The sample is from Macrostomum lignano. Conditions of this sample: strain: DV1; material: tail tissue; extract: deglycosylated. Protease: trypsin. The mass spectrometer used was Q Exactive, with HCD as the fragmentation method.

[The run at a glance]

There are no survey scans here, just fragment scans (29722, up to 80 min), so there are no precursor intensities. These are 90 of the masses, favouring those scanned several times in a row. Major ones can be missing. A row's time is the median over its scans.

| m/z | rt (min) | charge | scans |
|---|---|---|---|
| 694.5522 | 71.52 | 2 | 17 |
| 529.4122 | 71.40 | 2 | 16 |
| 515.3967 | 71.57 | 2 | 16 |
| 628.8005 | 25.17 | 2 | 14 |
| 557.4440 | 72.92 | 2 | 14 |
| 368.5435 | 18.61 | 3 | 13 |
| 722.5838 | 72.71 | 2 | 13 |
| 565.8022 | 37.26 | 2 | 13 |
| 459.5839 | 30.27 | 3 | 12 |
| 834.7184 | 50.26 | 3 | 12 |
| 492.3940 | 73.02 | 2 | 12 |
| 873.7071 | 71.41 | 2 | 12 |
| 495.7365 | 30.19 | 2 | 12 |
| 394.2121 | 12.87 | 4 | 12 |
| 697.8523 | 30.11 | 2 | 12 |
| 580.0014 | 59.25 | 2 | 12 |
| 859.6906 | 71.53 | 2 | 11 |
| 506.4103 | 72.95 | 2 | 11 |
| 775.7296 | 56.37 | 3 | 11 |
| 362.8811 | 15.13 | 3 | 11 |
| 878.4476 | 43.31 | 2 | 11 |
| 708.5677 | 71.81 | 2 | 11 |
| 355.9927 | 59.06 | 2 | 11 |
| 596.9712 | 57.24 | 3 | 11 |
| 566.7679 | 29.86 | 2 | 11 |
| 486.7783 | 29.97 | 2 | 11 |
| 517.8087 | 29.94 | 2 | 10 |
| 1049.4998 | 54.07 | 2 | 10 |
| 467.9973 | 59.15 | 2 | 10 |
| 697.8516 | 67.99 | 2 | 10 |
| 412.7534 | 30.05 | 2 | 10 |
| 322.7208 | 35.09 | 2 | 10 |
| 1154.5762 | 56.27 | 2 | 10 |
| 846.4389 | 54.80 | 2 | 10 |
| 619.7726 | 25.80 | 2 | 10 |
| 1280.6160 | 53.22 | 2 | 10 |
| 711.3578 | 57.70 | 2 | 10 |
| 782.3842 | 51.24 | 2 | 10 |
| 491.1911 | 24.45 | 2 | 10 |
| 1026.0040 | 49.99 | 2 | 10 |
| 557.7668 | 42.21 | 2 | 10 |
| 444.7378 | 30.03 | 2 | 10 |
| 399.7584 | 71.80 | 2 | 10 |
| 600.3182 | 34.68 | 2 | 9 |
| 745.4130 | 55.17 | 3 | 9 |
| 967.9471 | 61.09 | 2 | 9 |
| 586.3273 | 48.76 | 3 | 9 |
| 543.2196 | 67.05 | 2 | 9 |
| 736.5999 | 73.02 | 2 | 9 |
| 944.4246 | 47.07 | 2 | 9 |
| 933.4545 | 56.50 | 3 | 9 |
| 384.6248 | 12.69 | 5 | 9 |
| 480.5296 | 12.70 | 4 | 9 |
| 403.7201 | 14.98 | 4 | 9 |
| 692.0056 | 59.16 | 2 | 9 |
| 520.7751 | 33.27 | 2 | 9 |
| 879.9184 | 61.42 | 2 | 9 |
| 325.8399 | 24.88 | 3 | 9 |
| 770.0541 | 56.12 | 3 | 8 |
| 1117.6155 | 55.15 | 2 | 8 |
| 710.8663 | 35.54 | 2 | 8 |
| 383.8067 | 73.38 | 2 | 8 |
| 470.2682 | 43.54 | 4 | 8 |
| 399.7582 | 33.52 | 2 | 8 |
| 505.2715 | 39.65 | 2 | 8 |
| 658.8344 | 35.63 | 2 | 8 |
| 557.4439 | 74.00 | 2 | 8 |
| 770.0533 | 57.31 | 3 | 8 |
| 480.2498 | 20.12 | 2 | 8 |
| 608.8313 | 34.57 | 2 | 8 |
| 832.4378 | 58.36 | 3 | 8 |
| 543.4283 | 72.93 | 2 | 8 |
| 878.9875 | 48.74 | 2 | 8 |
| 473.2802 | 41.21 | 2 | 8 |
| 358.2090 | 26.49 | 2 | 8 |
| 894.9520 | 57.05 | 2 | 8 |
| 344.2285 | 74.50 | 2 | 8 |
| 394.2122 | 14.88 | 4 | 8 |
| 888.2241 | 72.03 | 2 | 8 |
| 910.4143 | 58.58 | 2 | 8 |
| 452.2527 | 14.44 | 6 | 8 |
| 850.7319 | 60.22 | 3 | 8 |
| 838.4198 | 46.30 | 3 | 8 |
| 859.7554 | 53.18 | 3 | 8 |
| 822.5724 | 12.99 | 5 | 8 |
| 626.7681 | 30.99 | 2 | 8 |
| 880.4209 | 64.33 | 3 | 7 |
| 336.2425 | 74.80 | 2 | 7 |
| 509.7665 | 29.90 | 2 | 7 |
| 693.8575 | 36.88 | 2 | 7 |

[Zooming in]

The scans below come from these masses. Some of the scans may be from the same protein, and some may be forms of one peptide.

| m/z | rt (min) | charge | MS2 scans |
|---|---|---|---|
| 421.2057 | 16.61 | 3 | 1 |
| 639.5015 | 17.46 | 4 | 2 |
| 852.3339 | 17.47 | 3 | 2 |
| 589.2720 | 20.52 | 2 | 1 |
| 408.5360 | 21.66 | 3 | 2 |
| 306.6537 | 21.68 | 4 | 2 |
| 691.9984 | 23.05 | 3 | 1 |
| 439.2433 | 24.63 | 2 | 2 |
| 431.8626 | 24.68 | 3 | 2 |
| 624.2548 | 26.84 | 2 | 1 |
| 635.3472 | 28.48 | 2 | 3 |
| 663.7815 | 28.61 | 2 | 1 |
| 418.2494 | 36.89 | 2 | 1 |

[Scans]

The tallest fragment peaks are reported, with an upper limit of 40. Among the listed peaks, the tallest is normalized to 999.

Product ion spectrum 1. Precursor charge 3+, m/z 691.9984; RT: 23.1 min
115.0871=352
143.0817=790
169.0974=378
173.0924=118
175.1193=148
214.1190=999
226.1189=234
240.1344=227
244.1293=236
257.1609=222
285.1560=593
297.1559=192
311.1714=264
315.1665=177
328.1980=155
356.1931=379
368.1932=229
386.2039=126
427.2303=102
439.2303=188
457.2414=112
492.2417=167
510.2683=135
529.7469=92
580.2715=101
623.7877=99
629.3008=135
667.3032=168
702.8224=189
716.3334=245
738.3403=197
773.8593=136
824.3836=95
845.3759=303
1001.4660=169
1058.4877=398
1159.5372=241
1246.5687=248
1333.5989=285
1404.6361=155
What it could be:
1) AAAAAATAAASSTGGVESHSTER (0.99)
Peak annotations:
175.1193 → y1
492.2417 → y4
629.3008 → y5
716.3334 → y6
845.3759 → y7
1001.4660 → y9
1058.4877 → y10
529.7469 → y10(2+)
1159.5372 → y11
580.2715 → y11(2+)
1246.5687 → y12
623.7877 → y12(2+)
1333.5989 → y13
667.3032 → y13(2+)
1404.6361 → y14
702.8224 → y14(2+)
738.3403 → y15(2+)
773.8593 → y16(2+)
824.3836 → y17(2+)
143.0817 → b2
214.1190 → b3
285.1560 → b4
356.1931 → b5
427.2303 → b6
510.2683 → b7-H2O
115.0871 → a2
257.1609 → a4
328.1980 → a5
173.0924 → internal AT
226.1189 → internal AAT-H2O
244.1293 → internal AAT
315.1665 → internal AAAT

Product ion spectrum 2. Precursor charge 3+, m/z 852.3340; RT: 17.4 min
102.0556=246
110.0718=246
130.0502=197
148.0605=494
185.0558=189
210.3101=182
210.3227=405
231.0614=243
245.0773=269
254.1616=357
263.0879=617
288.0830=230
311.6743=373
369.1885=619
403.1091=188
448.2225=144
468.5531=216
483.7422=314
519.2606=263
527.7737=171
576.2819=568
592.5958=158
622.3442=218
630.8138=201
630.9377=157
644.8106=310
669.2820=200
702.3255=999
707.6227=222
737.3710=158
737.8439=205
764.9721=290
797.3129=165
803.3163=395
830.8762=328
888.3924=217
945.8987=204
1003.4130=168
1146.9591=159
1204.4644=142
What it could be:
1) RPRPDDSAAANHDAADDDDDGDDE (0.99)
Peak annotations:
148.0605 → y1
263.0879 → y2
254.1616 → b2
622.3442 → b5
311.6743 → b5(2+)
737.3710 → b6
369.1885 → b6(2+)
448.2225 → b8(2+)
483.7422 → b9(2+)
519.2606 → b10(2+)
576.2819 → b11(2+)
644.8106 → b12(2+)
702.3255 → b13(2+)
737.8439 → b14(2+)
830.8762 → b16(2+)
888.3924 → b17(2+)
945.8987 → b18(2+)
1003.4130 → b19(2+)
1146.9591 → b22(2+)
1204.4644 → b23(2+)
130.0502 → y1-H2O
245.0773 → y2-H2O
231.0614 → internal DD
288.0830 → internal DDG
403.1091 → internal DDDG
102.0556 → immonium E
110.0718 → immonium H

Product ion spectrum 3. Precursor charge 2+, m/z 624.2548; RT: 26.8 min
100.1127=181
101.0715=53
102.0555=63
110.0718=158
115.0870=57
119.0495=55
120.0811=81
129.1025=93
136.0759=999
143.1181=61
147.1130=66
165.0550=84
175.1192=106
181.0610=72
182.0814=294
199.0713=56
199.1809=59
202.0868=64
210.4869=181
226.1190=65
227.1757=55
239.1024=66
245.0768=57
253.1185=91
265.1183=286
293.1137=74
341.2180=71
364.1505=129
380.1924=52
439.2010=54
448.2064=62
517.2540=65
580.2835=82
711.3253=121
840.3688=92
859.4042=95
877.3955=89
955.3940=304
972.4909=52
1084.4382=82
What it could be:
1) YEDEMNQYR (0.99)
Peak annotations:
175.1192 → y1
580.2835 → y4
711.3253 → y5
840.3688 → y6
955.3940 → y7
1084.4382 → y8
293.1137 → b2
265.1183 → a2
245.0768 → internal ED
101.0715 → immonium Q
102.0555 → immonium E
136.0759 → immonium Y

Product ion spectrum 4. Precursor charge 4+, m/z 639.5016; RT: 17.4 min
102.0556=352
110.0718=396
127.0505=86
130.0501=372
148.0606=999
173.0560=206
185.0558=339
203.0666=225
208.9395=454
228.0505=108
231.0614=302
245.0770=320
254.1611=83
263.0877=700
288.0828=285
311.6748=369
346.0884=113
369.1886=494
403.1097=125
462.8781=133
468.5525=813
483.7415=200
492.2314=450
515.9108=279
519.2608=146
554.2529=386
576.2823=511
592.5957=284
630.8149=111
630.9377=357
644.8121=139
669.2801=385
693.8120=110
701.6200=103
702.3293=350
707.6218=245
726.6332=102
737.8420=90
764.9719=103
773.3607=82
The same neutral mass as scan 2, in a different charge state and at about the same time. Recurring here: that scan's b9(2+), b10(2+), b11(2+), b12(2+), b13(2+), b14(2+), y1 and y2.
What it could be:
1) RPRPDDSAAANHDAADDDDDGDDE (0.99)
Peak annotations:
148.0606 → y1
263.0877 → y2
254.1611 → b2
311.6748 → b5(2+)
369.1886 → b6(2+)
483.7415 → b9(2+)
519.2608 → b10(2+)
576.2823 → b11(2+)
644.8121 → b12(2+)
702.3293 → b13(2+)
468.5525 → b13(3+)
737.8420 → b14(2+)
492.2314 → b14(3+)
773.3607 → b15(2+)
515.9108 → b15(3+)
554.2529 → b16(3+)
592.5957 → b17(3+)
630.9377 → b18(3+)
669.2801 → b19(3+)
707.6218 → b20(3+)
726.6332 → b21(3+)
764.9719 → b22(3+)
130.0501 → y1-H2O
245.0770 → y2-H2O
693.8120 → b13-NH3(2+)
173.0560 → internal DG
185.0558 → internal DS-H2O
203.0666 → internal DS
231.0614 → internal DD
288.0828 → internal DDG
346.0884 → internal DDD
403.1097 → internal DDDG
102.0556 → immonium E
110.0718 → immonium H

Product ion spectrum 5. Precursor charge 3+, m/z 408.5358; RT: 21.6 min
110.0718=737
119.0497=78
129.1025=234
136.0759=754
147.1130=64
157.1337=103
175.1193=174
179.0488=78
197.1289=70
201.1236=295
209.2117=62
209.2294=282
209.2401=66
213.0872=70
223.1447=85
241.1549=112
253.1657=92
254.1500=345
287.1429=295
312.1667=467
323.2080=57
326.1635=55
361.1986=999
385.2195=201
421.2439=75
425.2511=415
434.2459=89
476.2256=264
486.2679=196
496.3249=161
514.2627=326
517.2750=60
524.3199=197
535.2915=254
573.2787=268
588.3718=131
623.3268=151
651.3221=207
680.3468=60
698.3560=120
What it could be:
1) IRDEHPDWR (0.99)
Peak annotations:
175.1193 → y1
361.1986 → y2
476.2256 → y3
573.2787 → y4
287.1429 → y4(2+)
385.2195 → b3
514.2627 → b4
651.3221 → b5
326.1635 → b5(2+)
253.1657 → b2-NH3
486.2679 → a4
623.3268 → a5
213.0872 → internal PD
110.0718 → immonium H

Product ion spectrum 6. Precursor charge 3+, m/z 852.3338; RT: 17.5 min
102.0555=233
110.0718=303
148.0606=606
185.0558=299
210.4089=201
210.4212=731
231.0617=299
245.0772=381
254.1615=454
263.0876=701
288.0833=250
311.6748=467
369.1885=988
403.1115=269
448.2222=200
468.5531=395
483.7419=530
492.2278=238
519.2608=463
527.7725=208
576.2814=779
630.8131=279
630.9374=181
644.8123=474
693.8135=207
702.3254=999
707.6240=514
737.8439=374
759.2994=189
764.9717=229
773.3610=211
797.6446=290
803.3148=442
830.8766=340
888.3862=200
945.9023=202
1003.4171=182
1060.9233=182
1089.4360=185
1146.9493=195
Same precursor as scan 2 and at about the same time. Recurring here: that scan's b14(2+), b16(2+), b17(2+), b18(2+), b19(2+), b22(2+), y1 and y2.
What it could be:
1) RPRPDDSAAANHDAADDDDDGDDE (0.99)
Peak annotations:
148.0606 → y1
263.0876 → y2
254.1615 → b2
311.6748 → b5(2+)
369.1885 → b6(2+)
448.2222 → b8(2+)
483.7419 → b9(2+)
519.2608 → b10(2+)
576.2814 → b11(2+)
644.8123 → b12(2+)
702.3254 → b13(2+)
737.8439 → b14(2+)
773.3610 → b15(2+)
830.8766 → b16(2+)
888.3862 → b17(2+)
945.9023 → b18(2+)
1003.4171 → b19(2+)
1060.9233 → b20(2+)
1089.4360 → b21(2+)
1146.9493 → b22(2+)
245.0772 → y2-H2O
693.8135 → b13-NH3(2+)
231.0617 → internal DD
288.0833 → internal DDG
403.1115 → internal DDDG
102.0555 → immonium E
110.0718 → immonium H

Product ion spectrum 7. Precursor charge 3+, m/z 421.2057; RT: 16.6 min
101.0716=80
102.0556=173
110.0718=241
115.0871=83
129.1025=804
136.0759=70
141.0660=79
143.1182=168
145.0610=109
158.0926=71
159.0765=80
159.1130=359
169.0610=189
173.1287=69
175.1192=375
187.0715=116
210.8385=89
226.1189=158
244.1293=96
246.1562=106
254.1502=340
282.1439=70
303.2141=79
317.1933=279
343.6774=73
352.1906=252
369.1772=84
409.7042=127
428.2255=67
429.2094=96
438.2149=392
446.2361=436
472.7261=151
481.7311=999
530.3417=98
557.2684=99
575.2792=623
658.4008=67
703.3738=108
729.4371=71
What it could be:
1) EGISGDKEEAAR (0.99)
Peak annotations:
175.1192 → y1
246.1562 → y2
317.1933 → y3
446.2361 → y4
575.2792 → y5
703.3738 → y6
352.1906 → y6(2+)
409.7042 → y7(2+)
438.2149 → y8(2+)
481.7311 → y9(2+)
187.0715 → b2
158.0926 → y1-NH3
428.2255 → y4-H2O
429.2094 → y4-NH3
557.2684 → y5-H2O
343.6774 → y6-NH3(2+)
472.7261 → y9-H2O(2+)
169.0610 → b2-H2O
282.1439 → b3-H2O
369.1772 → b4-H2O
102.0556 → a1
159.0765 → a2
145.0610 → internal SG
244.1293 → internal DK

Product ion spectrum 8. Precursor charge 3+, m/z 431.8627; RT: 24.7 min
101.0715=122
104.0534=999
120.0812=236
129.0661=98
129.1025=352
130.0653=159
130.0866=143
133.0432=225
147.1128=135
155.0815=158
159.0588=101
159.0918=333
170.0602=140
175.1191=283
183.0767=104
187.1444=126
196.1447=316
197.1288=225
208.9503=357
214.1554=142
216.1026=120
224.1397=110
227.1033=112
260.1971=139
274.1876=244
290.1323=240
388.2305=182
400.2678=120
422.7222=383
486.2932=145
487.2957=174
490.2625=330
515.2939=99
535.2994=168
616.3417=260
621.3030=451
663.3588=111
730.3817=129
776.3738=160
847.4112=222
What it could be:
1) MWEAC(cam)TDRPK (0.99)
Peak annotations:
147.1128 → y1
400.2678 → y3
515.2939 → y4
616.3417 → y5
776.3738 → y6
847.4112 → y7
129.1025 → y1-H2O
130.0866 → y1-NH3
290.1323 → a2
104.0534 → immonium M
133.0432 → immonium C(cam)
159.0918 → immonium W

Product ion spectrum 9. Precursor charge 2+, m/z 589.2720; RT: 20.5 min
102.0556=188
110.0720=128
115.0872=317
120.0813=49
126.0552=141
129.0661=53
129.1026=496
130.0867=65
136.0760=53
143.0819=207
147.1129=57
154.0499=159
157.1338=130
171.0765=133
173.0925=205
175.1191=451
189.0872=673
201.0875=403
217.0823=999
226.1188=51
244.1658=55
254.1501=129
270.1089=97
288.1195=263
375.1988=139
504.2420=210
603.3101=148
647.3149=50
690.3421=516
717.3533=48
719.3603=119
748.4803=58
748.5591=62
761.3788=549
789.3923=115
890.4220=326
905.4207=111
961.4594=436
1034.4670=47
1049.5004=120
What it could be:
1) SEAEASVEAER (0.99)
Peak annotations:
175.1191 → y1
375.1988 → y3
504.2420 → y4
603.3101 → y5
690.3421 → y6
761.3788 → y7
890.4220 → y8
961.4594 → y9
217.0823 → b2
288.1195 → b3
270.1089 → b3-H2O
189.0872 → a2
173.0925 → internal EA-CO
201.0875 → internal EA
102.0556 → immonium E

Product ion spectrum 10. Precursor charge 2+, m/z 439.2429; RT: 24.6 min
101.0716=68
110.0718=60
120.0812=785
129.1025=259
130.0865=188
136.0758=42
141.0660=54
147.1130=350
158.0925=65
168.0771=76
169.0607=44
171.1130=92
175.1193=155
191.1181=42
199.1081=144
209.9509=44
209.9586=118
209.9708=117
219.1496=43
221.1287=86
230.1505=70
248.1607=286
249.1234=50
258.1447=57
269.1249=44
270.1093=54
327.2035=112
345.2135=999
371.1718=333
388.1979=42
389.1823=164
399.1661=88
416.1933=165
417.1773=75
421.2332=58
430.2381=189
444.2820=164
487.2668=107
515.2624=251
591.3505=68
What it could be:
1) QGTFVPTK (0.99)
Peak annotations:
147.1130 → y1
248.1607 → y2
345.2135 → y3
444.2820 → y4
591.3505 → y5
129.1025 → y1-H2O
130.0865 → y1-NH3
230.1505 → y2-H2O
327.2035 → y3-H2O
168.0771 → b2-H2O
169.0607 → b2-NH3
269.1249 → b3-H2O
270.1093 → b3-NH3
416.1933 → b4-H2O
417.1773 → b4-NH3
515.2624 → b5-H2O
101.0716 → a1
158.0925 → a2
430.2381 → p-H2O(2+)
171.1130 → internal PT-CO
199.1081 → internal PT
221.1287 → internal TF-CO
249.1234 → internal TF
120.0812 → immonium F

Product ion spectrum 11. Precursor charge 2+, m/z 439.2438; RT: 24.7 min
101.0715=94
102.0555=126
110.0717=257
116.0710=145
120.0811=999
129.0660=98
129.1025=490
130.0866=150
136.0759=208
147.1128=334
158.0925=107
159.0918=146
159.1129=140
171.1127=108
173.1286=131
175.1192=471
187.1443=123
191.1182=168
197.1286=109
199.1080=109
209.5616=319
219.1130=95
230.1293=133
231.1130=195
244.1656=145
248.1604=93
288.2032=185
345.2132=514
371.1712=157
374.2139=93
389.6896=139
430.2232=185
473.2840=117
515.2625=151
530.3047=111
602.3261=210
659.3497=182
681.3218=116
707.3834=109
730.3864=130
Same precursor as scan 10 and at about the same time. Recurring here: scan 10's y1, y2 and y3.
What it could be:
1) QGTFVPTK (0.90)
Peak annotations:
147.1128 → y1
248.1604 → y2
345.2132 → y3
129.1025 → y1-H2O
130.0866 → y1-NH3
515.2625 → b5-H2O
101.0715 → a1
158.0925 → a2
120.0811 → immonium F

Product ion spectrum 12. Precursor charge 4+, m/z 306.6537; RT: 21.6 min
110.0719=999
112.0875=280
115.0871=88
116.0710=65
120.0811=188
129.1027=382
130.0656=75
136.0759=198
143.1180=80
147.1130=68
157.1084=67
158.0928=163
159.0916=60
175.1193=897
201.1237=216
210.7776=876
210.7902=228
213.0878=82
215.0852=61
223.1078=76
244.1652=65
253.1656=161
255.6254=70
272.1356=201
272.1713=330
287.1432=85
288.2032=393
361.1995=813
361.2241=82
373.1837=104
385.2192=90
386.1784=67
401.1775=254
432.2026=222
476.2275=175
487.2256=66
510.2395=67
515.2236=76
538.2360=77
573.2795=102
Same neutral mass as scan 5, in a different charge state and at about the same time. Recurring here: scan 5's b3, y1, y2, y3, y4 and y4(2+).
What it could be:
1) IRDEHPDWR (0.99)
Peak annotations:
175.1193 → y1
361.1995 → y2
476.2275 → y3
573.2795 → y4
287.1432 → y4(2+)
385.2192 → b3
432.2026 → b7(2+)
157.1084 → y1-H2O
158.0928 → y1-NH3
253.1656 → b2-NH3
213.0878 → internal PD
272.1356 → internal RD
401.1775 → internal RDE
538.2360 → internal RDEH
110.0719 → immonium H
112.0875 → immonium R-NH3
159.0916 → immonium W

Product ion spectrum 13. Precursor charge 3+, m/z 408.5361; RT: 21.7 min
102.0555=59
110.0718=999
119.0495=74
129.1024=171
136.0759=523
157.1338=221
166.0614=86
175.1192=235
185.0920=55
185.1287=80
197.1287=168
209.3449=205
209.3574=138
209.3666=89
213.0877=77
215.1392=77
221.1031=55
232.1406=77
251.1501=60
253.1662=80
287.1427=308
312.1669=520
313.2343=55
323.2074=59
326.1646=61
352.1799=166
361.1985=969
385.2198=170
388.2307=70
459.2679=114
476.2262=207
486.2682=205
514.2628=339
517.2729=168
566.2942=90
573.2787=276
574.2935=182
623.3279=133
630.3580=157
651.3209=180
The same neutral mass as scan 12, in a different charge state and at about the same time. Shared peaks include that scan's b3, y1, y2, y3, y4 and y4(2+).
What it could be:
1) IRDEHPDWR (0.99)
Peak annotations:
175.1192 → y1
361.1985 → y2
476.2262 → y3
573.2787 → y4
287.1427 → y4(2+)
385.2198 → b3
514.2628 → b4
651.3209 → b5
326.1646 → b5(2+)
253.1662 → b2-NH3
486.2682 → a4
623.3279 → a5
185.0920 → internal PD-CO
213.0877 → internal PD
102.0555 → immonium E
110.0718 → immonium H

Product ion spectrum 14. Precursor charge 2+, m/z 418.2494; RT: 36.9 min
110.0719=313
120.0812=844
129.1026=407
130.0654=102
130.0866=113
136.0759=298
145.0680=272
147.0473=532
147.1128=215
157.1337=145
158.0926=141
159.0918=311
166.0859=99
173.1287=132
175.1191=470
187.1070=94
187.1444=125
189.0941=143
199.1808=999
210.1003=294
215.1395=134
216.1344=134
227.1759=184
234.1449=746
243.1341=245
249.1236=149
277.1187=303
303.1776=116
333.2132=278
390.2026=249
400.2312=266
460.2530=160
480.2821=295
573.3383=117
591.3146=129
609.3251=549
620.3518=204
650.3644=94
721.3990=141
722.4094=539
What it could be:
1) ILEFVSK (0.99)
Peak annotations:
147.1128 → y1
234.1449 → y2
333.2132 → y3
480.2821 → y4
609.3251 → y5
722.4094 → y6
227.1759 → b2
129.1026 → y1-H2O
130.0866 → y1-NH3
216.1344 → y2-H2O
591.3146 → y5-H2O
199.1808 → a2
187.1070 → internal VS
215.1395 → internal LE-CO
243.1341 → internal LE
249.1236 → internal EF-CO
277.1187 → internal EF
390.2026 → internal LEF
120.0812 → immonium F

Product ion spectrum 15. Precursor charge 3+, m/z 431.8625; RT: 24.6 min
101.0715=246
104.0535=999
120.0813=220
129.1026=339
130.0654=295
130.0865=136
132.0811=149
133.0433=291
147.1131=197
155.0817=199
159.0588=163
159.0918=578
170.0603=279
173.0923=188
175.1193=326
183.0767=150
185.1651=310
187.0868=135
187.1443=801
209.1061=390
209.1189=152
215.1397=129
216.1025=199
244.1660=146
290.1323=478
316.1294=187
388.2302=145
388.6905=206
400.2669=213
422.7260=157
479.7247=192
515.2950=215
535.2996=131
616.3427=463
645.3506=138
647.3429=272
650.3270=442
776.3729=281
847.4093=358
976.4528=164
Same precursor as scan 8 and at about the same time. Shared peaks include that scan's y1, y3, y4, y5, y6 and y7.
What it could be:
1) MWEAC(cam)TDRPK (0.98)
Peak annotations:
147.1131 → y1
244.1660 → y2
400.2669 → y3
515.2950 → y4
616.3427 → y5
776.3729 → y6
388.6905 → y6(2+)
847.4093 → y7
976.4528 → y8
129.1026 → y1-H2O
130.0865 → y1-NH3
479.7247 → y8-H2O(2+)
290.1323 → a2
316.1294 → internal WE
104.0535 → immonium M
133.0433 → immonium C(cam)
159.0918 → immonium W

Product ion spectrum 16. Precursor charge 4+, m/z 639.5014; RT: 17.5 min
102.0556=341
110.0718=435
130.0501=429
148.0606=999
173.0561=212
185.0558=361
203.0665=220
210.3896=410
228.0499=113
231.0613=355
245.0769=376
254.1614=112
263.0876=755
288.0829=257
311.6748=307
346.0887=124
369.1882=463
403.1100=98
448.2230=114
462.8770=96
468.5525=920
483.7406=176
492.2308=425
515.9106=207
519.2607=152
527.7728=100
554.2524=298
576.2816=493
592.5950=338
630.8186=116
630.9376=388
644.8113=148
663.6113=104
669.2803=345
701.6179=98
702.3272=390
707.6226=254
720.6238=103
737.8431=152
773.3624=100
Same precursor as scan 4 and at about the same time. Recurring here: that scan's b15(3+), b16(3+), b17(3+), b18(3+), b19(3+), b20(3+), y1 and y2.
What it could be:
1) RPRPDDSAAANHDAADDDDDGDDE (0.99)
Peak annotations:
148.0606 → y1
263.0876 → y2
254.1614 → b2
311.6748 → b5(2+)
369.1882 → b6(2+)
448.2230 → b8(2+)
483.7406 → b9(2+)
519.2607 → b10(2+)
576.2816 → b11(2+)
644.8113 → b12(2+)
702.3272 → b13(2+)
468.5525 → b13(3+)
737.8431 → b14(2+)
492.2308 → b14(3+)
773.3624 → b15(2+)
515.9106 → b15(3+)
554.2524 → b16(3+)
592.5950 → b17(3+)
630.9376 → b18(3+)
669.2803 → b19(3+)
707.6226 → b20(3+)
130.0501 → y1-H2O
245.0769 → y2-H2O
173.0561 → internal DG
185.0558 → internal DS-H2O
203.0665 → internal DS
231.0613 → internal DD
288.0829 → internal DDG
346.0887 → internal DDD
403.1100 → internal DDDG
102.0556 → immonium E
110.0718 → immonium H

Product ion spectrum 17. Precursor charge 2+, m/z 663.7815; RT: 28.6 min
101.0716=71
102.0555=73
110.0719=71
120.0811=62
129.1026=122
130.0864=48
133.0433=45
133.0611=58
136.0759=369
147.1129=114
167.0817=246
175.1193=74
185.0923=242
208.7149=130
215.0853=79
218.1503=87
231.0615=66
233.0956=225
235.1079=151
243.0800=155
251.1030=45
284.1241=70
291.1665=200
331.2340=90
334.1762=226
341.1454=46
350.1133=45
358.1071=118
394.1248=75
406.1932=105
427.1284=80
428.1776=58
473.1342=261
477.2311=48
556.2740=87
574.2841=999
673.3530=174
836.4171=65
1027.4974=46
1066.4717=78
What it could be:
1) EMDDYVPADGSK (0.99)
Peak annotations:
147.1129 → y1
291.1665 → y3
406.1932 → y4
477.2311 → y5
574.2841 → y6
673.3530 → y7
836.4171 → y8
1066.4717 → y10
129.1026 → y1-H2O
130.0864 → y1-NH3
556.2740 → y6-H2O
243.0800 → b2-H2O
358.1071 → b3-H2O
473.1342 → b4-H2O
102.0555 → a1
233.0956 → a2
231.0615 → internal DD
284.1241 → internal PAD
341.1454 → internal PADG
394.1248 → internal DDY
428.1776 → internal PADGS
136.0759 → immonium Y

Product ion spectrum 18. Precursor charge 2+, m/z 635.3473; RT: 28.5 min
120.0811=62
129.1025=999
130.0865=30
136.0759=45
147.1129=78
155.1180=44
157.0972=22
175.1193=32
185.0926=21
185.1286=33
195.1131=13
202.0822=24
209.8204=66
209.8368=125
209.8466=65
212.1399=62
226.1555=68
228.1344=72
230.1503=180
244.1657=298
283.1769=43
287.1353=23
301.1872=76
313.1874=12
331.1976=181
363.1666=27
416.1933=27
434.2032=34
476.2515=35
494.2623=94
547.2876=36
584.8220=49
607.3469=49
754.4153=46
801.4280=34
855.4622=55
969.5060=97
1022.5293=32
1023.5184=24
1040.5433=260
What it could be: unknown

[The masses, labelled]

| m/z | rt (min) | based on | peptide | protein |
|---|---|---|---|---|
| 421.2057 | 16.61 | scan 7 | EGISGDKEEAAR | Uncharacterized protein (A0A267GDZ2) |
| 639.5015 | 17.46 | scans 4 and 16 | RPRPDDSAAANHDAADDDDDGDDE | High mobility group protein (A0A1I8IJA4) |
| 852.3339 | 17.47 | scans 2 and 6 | RPRPDDSAAANHDAADDDDDGDDE | High mobility group protein (A0A1I8IJA4) |
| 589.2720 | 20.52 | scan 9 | SEAEASVEAER | Uncharacterized protein (A0A267GDZ2) |
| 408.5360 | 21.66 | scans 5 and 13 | IRDEHPDWR | High mobility group protein (A0A1I8IJA4) |
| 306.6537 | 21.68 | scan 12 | IRDEHPDWR | High mobility group protein (A0A1I8IJA4) |
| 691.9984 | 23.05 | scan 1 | AAAAAATAAASSTGGVESHSTER | Uncharacterized protein (A0A267GDZ2) |
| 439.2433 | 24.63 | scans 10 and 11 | QGTFVPTK | High mobility group protein (A0A1I8IJA4) |
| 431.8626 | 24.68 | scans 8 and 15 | MWEAC(cam)TDRPK | High mobility group protein (A0A1I8IJA4) |
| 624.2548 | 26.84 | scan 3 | YEDEMNQYR | High mobility group protein (A0A1I8IJA4) |
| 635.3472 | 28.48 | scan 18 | unknown | - |
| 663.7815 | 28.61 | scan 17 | EMDDYVPADGSK | High mobility group protein (A0A1I8IJA4) |
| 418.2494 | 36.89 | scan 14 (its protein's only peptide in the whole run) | ILEFVSK | dynamin GTPase (A0A1I8HLZ9) (rests on one peptide) |

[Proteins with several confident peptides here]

- Scans 1, 7 and 9: 3 peptides of Uncharacterized protein (BOX15_Mlig018399g1, A0A267GDZ2). These scans cover residues 85-107, 474-484 and 693-704 of its 1115 residues.
- Scans 2, 3, 4, 5, 6, 8, 10, 11, 12, 13, 15, 16 and 17: 6 peptides of High mobility group protein (A0A1I8IJA4). These scans cover residues 73-84, 115-123, 134-143 and 155-195 of its 195 residues.